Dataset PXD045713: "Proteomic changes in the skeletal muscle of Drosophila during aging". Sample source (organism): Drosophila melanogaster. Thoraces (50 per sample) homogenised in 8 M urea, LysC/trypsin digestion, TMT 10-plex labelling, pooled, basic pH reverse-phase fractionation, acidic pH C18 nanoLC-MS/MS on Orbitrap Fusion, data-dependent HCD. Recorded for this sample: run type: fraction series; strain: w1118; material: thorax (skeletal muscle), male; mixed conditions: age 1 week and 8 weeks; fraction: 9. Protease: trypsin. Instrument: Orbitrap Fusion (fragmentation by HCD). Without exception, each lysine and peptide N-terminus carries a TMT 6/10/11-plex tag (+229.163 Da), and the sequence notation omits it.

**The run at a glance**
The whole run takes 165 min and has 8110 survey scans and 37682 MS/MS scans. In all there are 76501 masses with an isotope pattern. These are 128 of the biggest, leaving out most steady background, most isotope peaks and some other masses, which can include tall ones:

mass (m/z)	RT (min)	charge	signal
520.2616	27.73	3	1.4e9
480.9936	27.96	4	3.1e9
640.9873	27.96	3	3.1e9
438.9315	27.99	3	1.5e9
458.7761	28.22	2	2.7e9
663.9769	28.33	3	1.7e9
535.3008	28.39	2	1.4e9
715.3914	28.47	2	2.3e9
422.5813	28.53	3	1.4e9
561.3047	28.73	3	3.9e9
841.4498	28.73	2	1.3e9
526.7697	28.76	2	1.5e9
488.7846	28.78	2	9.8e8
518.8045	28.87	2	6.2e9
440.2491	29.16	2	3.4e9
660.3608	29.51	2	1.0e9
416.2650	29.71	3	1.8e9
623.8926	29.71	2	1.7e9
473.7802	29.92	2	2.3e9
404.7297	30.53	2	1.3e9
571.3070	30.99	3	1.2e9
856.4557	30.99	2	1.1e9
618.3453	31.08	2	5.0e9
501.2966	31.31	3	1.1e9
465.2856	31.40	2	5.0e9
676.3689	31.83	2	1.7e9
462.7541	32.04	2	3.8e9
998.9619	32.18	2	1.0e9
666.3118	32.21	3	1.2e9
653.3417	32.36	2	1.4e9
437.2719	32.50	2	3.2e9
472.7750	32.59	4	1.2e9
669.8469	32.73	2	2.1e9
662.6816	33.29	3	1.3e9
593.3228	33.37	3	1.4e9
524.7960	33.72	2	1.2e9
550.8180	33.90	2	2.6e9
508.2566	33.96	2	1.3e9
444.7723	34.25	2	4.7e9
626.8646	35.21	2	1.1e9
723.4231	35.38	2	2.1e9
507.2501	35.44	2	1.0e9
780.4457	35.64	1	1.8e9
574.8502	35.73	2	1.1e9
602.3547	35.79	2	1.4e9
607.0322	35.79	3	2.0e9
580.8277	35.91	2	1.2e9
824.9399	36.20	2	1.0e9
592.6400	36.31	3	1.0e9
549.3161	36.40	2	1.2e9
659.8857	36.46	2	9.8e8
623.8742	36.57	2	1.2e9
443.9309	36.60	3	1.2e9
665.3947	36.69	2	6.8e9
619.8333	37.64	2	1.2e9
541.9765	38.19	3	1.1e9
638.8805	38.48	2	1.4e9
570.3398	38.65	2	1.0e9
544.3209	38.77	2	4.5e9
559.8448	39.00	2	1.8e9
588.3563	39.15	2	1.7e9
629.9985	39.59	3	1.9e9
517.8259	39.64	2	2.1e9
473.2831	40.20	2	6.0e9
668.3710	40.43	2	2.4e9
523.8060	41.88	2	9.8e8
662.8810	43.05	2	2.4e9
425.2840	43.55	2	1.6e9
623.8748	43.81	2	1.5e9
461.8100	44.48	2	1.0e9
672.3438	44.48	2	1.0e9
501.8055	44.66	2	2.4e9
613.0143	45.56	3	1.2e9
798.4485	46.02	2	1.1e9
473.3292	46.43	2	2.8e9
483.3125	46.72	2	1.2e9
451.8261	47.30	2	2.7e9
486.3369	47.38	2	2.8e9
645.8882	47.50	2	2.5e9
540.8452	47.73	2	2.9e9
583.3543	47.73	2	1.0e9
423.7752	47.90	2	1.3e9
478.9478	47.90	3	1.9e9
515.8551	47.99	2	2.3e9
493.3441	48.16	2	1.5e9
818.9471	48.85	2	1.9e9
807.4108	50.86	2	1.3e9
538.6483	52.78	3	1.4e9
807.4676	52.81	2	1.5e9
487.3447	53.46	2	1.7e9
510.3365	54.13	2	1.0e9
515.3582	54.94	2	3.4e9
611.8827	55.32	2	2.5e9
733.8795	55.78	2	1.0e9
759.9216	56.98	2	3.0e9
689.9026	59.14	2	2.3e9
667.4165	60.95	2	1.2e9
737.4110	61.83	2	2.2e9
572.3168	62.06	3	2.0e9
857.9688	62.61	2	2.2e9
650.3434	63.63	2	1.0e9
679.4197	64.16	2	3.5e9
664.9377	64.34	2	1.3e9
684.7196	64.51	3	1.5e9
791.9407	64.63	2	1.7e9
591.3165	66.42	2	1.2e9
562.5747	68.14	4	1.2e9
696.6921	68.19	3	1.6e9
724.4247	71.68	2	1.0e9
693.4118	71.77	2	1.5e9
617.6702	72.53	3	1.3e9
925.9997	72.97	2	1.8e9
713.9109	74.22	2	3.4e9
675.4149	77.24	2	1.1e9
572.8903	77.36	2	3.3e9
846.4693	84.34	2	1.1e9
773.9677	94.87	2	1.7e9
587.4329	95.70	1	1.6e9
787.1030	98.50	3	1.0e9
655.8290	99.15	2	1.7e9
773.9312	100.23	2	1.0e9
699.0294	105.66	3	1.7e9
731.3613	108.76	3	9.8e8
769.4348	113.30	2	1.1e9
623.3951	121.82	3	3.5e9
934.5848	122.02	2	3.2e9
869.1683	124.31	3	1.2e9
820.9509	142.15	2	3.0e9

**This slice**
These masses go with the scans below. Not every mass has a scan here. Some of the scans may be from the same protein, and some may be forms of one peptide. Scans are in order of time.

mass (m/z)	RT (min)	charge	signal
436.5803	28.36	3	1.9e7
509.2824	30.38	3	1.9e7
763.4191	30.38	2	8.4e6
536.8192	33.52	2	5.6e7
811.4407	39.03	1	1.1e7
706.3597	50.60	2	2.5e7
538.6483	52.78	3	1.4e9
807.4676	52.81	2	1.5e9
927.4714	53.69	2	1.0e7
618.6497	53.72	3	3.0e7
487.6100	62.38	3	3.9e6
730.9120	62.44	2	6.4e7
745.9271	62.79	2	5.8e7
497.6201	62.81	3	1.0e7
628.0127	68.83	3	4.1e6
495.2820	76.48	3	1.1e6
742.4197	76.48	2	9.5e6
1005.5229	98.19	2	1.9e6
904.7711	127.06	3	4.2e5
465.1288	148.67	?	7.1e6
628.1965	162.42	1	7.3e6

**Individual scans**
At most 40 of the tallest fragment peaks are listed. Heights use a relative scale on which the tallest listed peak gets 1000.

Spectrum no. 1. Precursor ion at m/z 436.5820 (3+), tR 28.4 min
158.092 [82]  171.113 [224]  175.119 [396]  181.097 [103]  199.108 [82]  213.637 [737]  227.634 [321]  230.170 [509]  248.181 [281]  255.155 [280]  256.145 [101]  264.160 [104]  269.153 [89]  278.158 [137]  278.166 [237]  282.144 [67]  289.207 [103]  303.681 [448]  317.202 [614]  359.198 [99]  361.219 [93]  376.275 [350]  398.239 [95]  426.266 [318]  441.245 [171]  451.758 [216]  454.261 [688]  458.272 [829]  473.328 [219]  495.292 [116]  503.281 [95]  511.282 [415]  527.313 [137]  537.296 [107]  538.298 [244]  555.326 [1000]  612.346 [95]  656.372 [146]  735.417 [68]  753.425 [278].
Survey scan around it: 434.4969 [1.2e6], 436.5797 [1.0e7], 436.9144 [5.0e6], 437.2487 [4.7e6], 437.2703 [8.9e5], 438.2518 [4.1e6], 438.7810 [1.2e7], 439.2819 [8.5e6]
Assigned peaks:
175.12 y1
361.22 y3
458.27 y4
555.33 y5
278.17 y5(2+)
656.37 y6
753.43 y7
317.20 b1
454.26 b2
227.63 b2(2+)
278.16 b3(2+)
158.09 y1-NH3
441.25 y4-NH3
538.30 y5-NH3
735.42 y7-H2O
537.30 b3-H2O
269.15 b3-H2O(2+)
289.21 a1
426.27 a2
527.31 a3
171.11 int TP-CO
181.10 int TP-H2O
199.11 int TP
282.14 int PPS
230.17 tag ion
Assignment: SHTPTPPSVR
Match probability: 0.99

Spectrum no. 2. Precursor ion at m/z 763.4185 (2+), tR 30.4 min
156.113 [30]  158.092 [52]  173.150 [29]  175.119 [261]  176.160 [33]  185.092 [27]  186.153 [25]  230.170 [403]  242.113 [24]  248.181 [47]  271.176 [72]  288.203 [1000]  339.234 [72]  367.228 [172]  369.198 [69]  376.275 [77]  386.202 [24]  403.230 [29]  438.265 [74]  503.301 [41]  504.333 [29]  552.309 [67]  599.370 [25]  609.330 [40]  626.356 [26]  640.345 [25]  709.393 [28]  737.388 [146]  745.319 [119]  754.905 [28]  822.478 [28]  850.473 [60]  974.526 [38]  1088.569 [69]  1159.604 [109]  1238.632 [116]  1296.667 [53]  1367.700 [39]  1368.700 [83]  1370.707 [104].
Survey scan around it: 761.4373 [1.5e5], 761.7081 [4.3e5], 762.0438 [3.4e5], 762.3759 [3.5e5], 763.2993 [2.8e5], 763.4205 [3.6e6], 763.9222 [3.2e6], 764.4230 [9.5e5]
Assigned peaks:
175.12 y1
288.20 y2
403.23 y3
974.53 y9
1088.57 y10
1159.60 y11
367.23 b1
438.27 b2
552.31 b3
609.33 b4
737.39 b5
850.47 b6
1238.63 b10
158.09 y1-NH3
271.18 y2-NH3
386.20 y3-NH3
339.23 a1
709.39 a5
822.48 a6
754.91 parent-NH3(2+)
230.17 tag ion
Assignment: HANGQITTADLR
Match probability: 0.99

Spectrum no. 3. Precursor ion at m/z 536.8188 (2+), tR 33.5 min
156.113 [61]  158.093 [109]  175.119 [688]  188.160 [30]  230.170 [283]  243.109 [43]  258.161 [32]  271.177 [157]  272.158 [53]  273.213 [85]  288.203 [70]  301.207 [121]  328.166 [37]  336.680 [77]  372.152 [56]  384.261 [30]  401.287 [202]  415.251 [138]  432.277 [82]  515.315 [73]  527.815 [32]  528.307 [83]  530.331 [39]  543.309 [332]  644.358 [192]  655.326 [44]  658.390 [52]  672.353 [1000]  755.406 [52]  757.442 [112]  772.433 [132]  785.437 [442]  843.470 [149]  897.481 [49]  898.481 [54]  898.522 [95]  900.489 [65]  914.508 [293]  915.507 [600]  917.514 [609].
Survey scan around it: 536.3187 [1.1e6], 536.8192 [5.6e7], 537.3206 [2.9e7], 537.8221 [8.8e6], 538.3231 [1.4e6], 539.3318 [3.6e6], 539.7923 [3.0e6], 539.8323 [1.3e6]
Assigned peaks:
175.12 y1
288.20 y2
401.29 y3
530.33 y4
658.39 y5
772.43 y6
301.21 b1
415.25 b2
543.31 b3
672.35 b4
785.44 b5
898.52 b6
158.09 y1-NH3
271.18 y2-NH3
384.26 y3-NH3
755.41 y6-NH3
655.33 b4-NH3
273.21 a1
515.32 a3
644.36 a4
757.44 a5
527.82 parent-H2O(2+)
528.31 parent-NH3(2+)
243.11 int NQ
372.15 int NQE
230.17 tag ion
Assignment: ANQEILR
Match probability: 0.98

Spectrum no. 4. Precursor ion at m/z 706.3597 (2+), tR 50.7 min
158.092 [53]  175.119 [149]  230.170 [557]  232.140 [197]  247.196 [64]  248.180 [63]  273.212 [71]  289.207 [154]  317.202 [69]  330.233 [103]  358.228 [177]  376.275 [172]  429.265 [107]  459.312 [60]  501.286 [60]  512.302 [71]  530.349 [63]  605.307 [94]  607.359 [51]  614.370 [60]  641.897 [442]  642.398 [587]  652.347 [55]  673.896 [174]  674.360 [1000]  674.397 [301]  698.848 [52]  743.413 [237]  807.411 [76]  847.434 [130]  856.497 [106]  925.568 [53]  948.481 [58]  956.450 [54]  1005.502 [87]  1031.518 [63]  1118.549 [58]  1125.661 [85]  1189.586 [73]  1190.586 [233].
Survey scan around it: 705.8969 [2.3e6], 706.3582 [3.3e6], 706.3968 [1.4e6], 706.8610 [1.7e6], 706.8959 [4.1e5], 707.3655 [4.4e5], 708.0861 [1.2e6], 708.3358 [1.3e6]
Assigned peaks:
175.12 y1
232.14 y2
605.31 y5
847.43 y7
948.48 y8
317.20 b1
807.41 b5
158.09 y1-NH3
1031.52 y9-CH4SO
501.29 b3-CH4SO
614.37 b4-CH4SO
743.41 b5-CH4SO
856.50 b6-CH4SO
289.21 a1
674.36 parent-CH4SO(2+)
230.17 tag ion
Assignment: SM[+15.9949]TIEIMEGR
Match probability: 0.99

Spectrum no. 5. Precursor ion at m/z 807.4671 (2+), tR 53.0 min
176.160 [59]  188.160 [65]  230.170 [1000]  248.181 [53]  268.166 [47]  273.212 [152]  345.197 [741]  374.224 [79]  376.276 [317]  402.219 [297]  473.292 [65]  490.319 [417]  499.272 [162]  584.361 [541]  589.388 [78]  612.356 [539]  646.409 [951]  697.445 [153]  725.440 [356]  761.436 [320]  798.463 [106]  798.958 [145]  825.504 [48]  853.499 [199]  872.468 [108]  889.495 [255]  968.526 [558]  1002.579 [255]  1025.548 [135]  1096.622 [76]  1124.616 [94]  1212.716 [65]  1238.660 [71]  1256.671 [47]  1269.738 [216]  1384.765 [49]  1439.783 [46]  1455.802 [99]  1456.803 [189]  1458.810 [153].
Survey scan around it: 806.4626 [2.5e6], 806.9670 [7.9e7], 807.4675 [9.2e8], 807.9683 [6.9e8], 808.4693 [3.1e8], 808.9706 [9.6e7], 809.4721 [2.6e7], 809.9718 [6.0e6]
Assigned peaks:
376.28 y1
490.32 y2
589.39 y3
646.41 y4
761.44 y5
889.50 y6
1002.58 y7
1212.72 y9
1269.74 y10
345.20 b1
402.22 b2
499.27 b3
612.36 b4
725.44 b5
853.50 b6
968.53 b7
1025.55 b8
1124.62 b9
1238.66 b10
473.29 y2-NH3
872.47 y6-NH3
374.22 a2
584.36 a4
697.45 a5
825.50 a6
1096.62 a9
798.46 parent-H2O(2+)
798.96 parent-NH3(2+)
268.17 int GPI
230.17 tag ion
Assignment: DGPILQDGVNK
Match probability: 0.99

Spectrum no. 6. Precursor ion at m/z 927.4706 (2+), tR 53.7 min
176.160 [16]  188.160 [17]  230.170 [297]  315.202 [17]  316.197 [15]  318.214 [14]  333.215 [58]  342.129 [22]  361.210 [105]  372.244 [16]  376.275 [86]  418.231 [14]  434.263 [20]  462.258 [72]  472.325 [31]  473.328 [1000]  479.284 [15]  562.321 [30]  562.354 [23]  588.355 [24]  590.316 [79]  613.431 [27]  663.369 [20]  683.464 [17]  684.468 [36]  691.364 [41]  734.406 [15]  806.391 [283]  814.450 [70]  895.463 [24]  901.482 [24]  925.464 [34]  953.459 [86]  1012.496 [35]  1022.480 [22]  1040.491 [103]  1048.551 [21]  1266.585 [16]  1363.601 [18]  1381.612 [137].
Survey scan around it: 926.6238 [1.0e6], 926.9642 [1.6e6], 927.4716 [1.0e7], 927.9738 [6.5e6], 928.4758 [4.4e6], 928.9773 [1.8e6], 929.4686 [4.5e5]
Assigned peaks:
376.28 y1
473.33 y2
588.36 y3
814.45 y5
901.48 y6
1048.55 y7
361.21 b1
462.26 b2
590.32 b3
691.36 b4
806.39 b5
953.46 b6
1040.49 b7
1266.59 b9
1381.61 b10
1022.48 b7-H2O
1363.60 b10-H2O
333.22 a1
434.26 a2
562.32 a3
663.37 a4
925.46 a6
1012.50 a7
342.13 int PED
230.17 tag ion
Assignment: MTQTDFSPEDPK
Match probability: 0.99

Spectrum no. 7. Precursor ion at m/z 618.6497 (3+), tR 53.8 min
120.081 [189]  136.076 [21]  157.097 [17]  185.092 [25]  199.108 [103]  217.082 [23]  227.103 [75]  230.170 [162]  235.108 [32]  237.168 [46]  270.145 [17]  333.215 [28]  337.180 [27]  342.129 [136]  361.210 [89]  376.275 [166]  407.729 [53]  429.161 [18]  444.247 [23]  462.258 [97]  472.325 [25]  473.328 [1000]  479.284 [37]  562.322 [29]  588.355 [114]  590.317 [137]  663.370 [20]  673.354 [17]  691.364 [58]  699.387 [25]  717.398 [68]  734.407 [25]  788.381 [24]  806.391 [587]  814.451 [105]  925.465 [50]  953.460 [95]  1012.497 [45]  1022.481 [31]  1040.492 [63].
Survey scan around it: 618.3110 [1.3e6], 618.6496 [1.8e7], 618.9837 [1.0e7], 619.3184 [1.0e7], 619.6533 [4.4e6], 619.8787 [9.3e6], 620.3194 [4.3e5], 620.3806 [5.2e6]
Same neutral mass as scan 6, at another charge and at about the same time. Recurring here: scan 6's b4, b5, b6, b7, y1, y2, y3 and y5.
Assigned peaks:
376.28 y1
473.33 y2
237.17 y2(2+)
588.36 y3
717.40 y4
814.45 y5
407.73 y5(2+)
361.21 b1
462.26 b2
590.32 b3
691.36 b4
806.39 b5
953.46 b6
1040.49 b7
699.39 y4-H2O
444.25 b2-H2O
673.35 b4-H2O
788.38 b5-H2O
1022.48 b7-H2O
333.22 a1
562.32 a3
663.37 a4
925.47 a6
1012.50 a7
157.10 int SP-CO
185.09 int SP
199.11 int PE-CO
217.08 int TD
227.10 int PE
235.11 int FS
342.13 int PED
429.16 int SPED
120.08 Imm-F
230.17 tag ion
Assignment: MTQTDFSPEDPK
Match probability: 0.99

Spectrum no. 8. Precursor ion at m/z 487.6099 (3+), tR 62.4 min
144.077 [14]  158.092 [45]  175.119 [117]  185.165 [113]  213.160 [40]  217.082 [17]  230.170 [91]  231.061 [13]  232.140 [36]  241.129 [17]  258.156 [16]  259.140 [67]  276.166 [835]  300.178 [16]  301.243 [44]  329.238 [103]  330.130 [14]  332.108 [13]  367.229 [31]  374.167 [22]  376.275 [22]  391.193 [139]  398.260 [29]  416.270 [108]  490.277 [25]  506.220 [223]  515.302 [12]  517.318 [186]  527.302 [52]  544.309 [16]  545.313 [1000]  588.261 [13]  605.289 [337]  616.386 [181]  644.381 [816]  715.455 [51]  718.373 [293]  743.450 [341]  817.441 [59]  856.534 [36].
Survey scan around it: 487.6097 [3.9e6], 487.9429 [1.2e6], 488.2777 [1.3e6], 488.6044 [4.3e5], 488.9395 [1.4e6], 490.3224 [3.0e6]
Assigned peaks:
175.12 y1
276.17 y2
391.19 y3
506.22 y4
605.29 y5
718.37 y6
817.44 y7
329.24 b1
416.27 b2
545.31 b3
644.38 b4
743.45 b5
856.53 b6
158.09 y1-NH3
258.16 y2-H2O
259.14 y2-NH3
374.17 y3-NH3
588.26 y5-NH3
398.26 b2-H2O
527.30 b3-H2O
301.24 a1
517.32 a3
616.39 a4
715.46 a5
185.17 int VL-CO
213.16 int VL
217.08 int SE
231.06 int DD
330.13 int VDD
332.11 int DDT
230.17 tag ion
Assignment: VSEVVLVDDTR
Match probability: 0.99

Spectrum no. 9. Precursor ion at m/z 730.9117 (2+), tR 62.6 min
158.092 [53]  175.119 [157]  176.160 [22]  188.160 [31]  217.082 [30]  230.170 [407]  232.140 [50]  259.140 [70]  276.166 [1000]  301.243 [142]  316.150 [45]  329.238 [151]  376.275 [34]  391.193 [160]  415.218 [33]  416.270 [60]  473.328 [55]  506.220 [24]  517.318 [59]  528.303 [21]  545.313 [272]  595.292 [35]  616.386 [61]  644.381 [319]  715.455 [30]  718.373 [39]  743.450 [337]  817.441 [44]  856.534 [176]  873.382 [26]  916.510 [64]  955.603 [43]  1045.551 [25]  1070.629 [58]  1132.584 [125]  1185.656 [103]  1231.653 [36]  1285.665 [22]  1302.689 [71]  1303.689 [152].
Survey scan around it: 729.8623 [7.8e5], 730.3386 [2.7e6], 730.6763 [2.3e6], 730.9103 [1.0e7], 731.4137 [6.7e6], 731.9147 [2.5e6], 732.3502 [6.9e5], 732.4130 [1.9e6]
Same neutral mass as scan 8, at another charge and at about the same time. Recurring here: that scan's b5, b6, y1, y2, y3, y4, y6 and y7.
Assigned peaks:
175.12 y1
276.17 y2
391.19 y3
506.22 y4
718.37 y6
817.44 y7
916.51 y8
1045.55 y9
1132.58 y10
329.24 b1
416.27 b2
545.31 b3
644.38 b4
743.45 b5
856.53 b6
955.60 b7
1070.63 b8
1185.66 b9
158.09 y1-NH3
259.14 y2-NH3
301.24 a1
517.32 a3
616.39 a4
715.46 a5
217.08 int SE
316.15 int SEV
415.22 int SEVV
230.17 tag ion
Assignment: VSEVVLVDDTR
Match probability: 0.99

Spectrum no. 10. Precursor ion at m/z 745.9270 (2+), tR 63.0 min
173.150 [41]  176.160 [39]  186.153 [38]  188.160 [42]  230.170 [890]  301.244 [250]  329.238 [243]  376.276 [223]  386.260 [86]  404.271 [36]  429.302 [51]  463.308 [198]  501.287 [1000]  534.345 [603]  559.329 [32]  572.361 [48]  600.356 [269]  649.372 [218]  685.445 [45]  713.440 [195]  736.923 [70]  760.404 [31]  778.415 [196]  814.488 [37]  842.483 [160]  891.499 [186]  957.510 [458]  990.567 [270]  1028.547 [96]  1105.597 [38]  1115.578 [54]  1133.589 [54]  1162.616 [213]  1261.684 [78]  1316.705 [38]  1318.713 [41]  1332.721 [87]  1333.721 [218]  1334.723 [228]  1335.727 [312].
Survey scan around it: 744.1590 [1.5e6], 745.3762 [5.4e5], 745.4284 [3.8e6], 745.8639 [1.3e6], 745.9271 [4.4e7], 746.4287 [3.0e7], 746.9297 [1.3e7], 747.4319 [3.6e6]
Assigned peaks:
376.28 y1
463.31 y2
534.35 y3
649.37 y4
778.42 y5
891.50 y6
990.57 y7
1105.60 y8
1162.62 y9
329.24 b1
386.26 b2
501.29 b3
600.36 b4
713.44 b5
842.48 b6
957.51 b7
1028.55 b8
1115.58 b9
760.40 y5-H2O
301.24 a1
572.36 a4
685.45 a5
814.49 a6
736.92 parent-H2O(2+)
230.17 tag ion
Assignment: VGDVLEDASK
Match probability: 0.99

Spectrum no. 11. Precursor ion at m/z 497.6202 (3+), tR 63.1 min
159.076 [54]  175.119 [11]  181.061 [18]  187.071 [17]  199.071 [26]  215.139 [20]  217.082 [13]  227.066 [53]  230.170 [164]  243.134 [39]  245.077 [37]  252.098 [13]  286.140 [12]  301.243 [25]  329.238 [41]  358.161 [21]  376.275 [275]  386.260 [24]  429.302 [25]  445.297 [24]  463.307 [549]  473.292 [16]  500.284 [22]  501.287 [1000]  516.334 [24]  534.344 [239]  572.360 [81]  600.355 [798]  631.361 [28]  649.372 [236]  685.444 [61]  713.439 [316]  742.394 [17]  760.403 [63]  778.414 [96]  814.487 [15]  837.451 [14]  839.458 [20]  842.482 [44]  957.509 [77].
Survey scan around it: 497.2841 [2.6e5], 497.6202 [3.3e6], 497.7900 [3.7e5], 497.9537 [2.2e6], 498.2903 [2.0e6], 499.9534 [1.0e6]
Same neutral mass as scan 10, at another charge and at about the same time. Recurring here: that scan's b5, b6, b7, y1, y2, y3, y4 and y5.
Assigned peaks:
376.28 y1
463.31 y2
534.34 y3
649.37 y4
778.41 y5
329.24 b1
386.26 b2
501.29 b3
600.36 b4
713.44 b5
842.48 b6
957.51 b7
445.30 y2-H2O
516.33 y3-H2O
631.36 y4-H2O
760.40 y5-H2O
301.24 a1
473.29 a3
572.36 a4
685.44 a5
814.49 a6
159.08 int AS
187.07 int DA
215.14 int LE-CO
217.08 int ED-CO
227.07 int ED-H2O
243.13 int LE
245.08 int ED
358.16 int LED
230.17 tag ion
Assignment: VGDVLEDASK
Match probability: 0.99

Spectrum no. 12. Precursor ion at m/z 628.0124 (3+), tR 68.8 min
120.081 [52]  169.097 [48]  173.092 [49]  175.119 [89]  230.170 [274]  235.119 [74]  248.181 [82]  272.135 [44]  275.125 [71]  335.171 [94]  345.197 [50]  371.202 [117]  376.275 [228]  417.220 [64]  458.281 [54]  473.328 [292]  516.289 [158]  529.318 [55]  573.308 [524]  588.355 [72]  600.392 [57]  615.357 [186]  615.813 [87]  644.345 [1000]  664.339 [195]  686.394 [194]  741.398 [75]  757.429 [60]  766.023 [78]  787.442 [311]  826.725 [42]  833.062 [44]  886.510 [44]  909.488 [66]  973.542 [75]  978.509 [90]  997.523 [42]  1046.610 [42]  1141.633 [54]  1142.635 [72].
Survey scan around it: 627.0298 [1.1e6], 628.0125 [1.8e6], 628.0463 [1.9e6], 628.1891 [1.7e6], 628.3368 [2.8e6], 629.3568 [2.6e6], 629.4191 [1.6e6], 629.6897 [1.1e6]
Assigned peaks:
175.12 y1
417.22 y3
516.29 y4
615.36 y5
686.39 y6
787.44 y7
886.51 y8
973.54 y9
1141.63 y11
345.20 b1
458.28 b2
573.31 b3
644.35 b4
741.40 b5
909.49 b7
272.14 y2-NH3
978.51 b8-H2O
169.10 int AP
173.09 int TA
230.17 tag ion
1142.64 y11+i
Assignment: DLDAPPASVTAVVQNR
Match probability: 0.99

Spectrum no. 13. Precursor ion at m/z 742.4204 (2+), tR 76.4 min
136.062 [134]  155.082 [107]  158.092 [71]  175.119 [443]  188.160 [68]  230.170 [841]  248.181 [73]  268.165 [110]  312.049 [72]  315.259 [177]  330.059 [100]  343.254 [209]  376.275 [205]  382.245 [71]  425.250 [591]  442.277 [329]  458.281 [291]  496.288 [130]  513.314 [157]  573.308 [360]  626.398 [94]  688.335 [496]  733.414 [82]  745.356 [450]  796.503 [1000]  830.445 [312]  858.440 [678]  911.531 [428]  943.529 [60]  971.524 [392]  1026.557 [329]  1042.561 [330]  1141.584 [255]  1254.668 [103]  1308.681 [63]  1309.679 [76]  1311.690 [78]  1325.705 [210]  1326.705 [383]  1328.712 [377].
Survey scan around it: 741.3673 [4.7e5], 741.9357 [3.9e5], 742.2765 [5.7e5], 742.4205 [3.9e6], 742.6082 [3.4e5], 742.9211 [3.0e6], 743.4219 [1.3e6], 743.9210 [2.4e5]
Assigned peaks:
175.12 y1
442.28 y4
513.31 y5
626.40 y6
796.50 y8
911.53 y9
1026.56 y10
1141.58 y11
343.25 b1
458.28 b2
573.31 b3
688.34 b4
745.36 b5
858.44 b6
971.52 b7
1042.56 b8
158.09 y1-NH3
425.25 y4-NH3
496.29 y5-NH3
315.26 a1
830.45 a6
943.53 a7
733.41 parent-H2O(2+)
155.08 int PG
268.17 int PGI
230.17 tag ion
Assignment: LDDDGIIAPGIR
Match probability: 0.99

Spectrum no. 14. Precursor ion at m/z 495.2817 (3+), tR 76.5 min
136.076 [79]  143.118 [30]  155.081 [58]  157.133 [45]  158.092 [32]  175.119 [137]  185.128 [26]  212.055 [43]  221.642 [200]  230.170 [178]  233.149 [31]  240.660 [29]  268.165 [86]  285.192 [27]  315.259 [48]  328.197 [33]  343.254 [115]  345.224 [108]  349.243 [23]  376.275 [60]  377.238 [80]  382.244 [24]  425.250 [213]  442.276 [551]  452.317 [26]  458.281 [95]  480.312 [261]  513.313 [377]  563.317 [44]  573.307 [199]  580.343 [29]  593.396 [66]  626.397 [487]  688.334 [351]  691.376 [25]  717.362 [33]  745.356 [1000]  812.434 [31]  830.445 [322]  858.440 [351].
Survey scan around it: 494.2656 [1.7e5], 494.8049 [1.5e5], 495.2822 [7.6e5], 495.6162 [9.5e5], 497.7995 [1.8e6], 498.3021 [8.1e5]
The same neutral mass as scan 13, in a different charge state and at about the same time. Recurring here: scan 13's b3, b4, b5, b6, y1, y4, y5 and y6.
Assigned peaks:
175.12 y1
345.22 y3
442.28 y4
221.64 y4(2+)
513.31 y5
626.40 y6
343.25 b1
458.28 b2
573.31 b3
688.33 b4
745.36 b5
858.44 b6
158.09 y1-NH3
328.20 y3-NH3
425.25 y4-NH3
315.26 a1
717.36 a5
830.45 a6
155.08 int PG
157.13 int IA-CO
185.13 int IA
268.17 int PGI
230.17 tag ion
Assignment: LDDDGIIAPGIR
Match probability: 0.99

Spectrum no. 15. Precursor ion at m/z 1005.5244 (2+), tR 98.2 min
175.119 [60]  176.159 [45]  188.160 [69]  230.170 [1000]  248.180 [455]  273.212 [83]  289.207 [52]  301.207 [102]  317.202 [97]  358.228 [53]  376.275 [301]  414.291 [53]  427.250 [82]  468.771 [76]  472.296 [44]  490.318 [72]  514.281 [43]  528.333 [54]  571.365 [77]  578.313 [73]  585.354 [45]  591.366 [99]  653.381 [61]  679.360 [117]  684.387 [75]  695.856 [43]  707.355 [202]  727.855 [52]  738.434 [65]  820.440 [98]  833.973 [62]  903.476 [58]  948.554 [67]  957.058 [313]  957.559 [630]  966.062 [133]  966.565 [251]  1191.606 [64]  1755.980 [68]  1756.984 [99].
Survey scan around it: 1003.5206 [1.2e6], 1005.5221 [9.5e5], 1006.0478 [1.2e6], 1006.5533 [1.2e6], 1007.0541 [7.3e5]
Assigned peaks:
376.28 y1
490.32 y2
653.38 y3
903.48 y5
317.20 b1
578.31 b3
707.36 b4
820.44 b5
289.21 a1
679.36 a4
230.17 tag ion
Assignment: SFNEIWTSYYNK
Match probability: 0.95

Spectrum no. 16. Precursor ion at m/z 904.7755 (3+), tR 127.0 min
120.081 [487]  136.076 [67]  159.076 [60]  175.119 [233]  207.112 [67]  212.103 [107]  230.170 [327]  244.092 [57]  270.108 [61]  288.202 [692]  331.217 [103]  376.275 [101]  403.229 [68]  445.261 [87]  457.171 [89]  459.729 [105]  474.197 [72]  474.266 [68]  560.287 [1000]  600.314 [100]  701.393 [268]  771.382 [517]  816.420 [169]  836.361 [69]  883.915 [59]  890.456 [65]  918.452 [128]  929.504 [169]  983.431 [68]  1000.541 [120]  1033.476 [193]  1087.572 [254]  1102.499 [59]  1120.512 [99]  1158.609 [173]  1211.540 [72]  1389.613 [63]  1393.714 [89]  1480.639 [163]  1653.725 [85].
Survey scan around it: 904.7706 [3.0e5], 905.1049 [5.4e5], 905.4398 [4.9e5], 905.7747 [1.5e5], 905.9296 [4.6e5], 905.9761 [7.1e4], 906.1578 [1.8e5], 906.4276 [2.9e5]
Assigned peaks:
175.12 y1
288.20 y2
403.23 y3
474.27 y4
701.39 y6
816.42 y7
929.50 y8
1000.54 y9
1087.57 y10
1158.61 y11
445.26 b3
560.29 b4
771.38 b6
918.45 b7
1033.48 b8
1120.51 b9
1102.50 b9-H2O
1389.61 b12-H2O
890.46 a7
159.08 int SA
212.10 int PN
244.09 int DQ
474.20 int DPNF
120.08 Imm-F
230.17 tag ion
Assignment: AGSDPNFDSAESFASALDQVADLR
Match probability: 0.90

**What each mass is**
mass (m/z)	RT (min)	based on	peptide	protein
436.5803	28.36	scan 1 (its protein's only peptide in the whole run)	SHTPTPPSVR	Atat (rests on one peptide)
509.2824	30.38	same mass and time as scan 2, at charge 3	HANGQITTADLR	SdhA
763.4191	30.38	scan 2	HANGQITTADLR	SdhA
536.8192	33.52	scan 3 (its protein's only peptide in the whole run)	ANQEILR	CSN6 (rests on one peptide)
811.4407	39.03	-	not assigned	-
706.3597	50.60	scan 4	SM[+15.9949]TIEIMEGR	SdhA
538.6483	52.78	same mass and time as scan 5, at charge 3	DGPILQDGVNK	SdhA
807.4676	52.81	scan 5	DGPILQDGVNK	SdhA
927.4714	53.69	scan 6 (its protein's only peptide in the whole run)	MTQTDFSPEDPK	Cyp6a23 (rests on one peptide)
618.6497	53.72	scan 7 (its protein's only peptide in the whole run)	MTQTDFSPEDPK	Cyp6a23 (rests on one peptide)
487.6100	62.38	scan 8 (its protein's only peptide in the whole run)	VSEVVLVDDTR	EG:22E5.5 (rests on one peptide)
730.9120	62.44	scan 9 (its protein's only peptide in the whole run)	VSEVVLVDDTR	EG:22E5.5 (rests on one peptide)
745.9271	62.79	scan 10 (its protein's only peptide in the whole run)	VGDVLEDASK	Mitochondrial import inner membrane translocase subunit TIM44 (H5V8E8) (rests on one peptide)
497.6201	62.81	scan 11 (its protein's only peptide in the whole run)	VGDVLEDASK	Mitochondrial import inner membrane translocase subunit TIM44 (H5V8E8) (rests on one peptide)
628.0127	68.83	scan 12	DLDAPPASVTAVVQNR	Miga
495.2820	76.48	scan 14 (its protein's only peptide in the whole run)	LDDDGIIAPGIR	Polr2B (rests on one peptide)
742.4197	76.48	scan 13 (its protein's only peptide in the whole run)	LDDDGIIAPGIR	Polr2B (rests on one peptide)
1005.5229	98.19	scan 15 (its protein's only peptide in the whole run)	SFNEIWTSYYNK	Cyp6a21 (rests on one peptide)
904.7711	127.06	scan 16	AGSDPNFDSAESFASALDQVADLR	Miga
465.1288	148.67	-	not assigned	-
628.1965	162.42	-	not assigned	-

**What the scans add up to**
- Scans 2, 4 and 5: 3 peptides of Succinate dehydrogenase [ubiquinone] flavoprotein subunit, mitochondrial (SdhA, Q94523). These scans cover residues 343-352, 499-510 and 526-536 of its 661 residues.
- Scans 12 and 16: 2 peptides of Mitoguardin (Miga, Q9W3F7). These scans cover residues 235-258 and 399-414 of its 525 residues.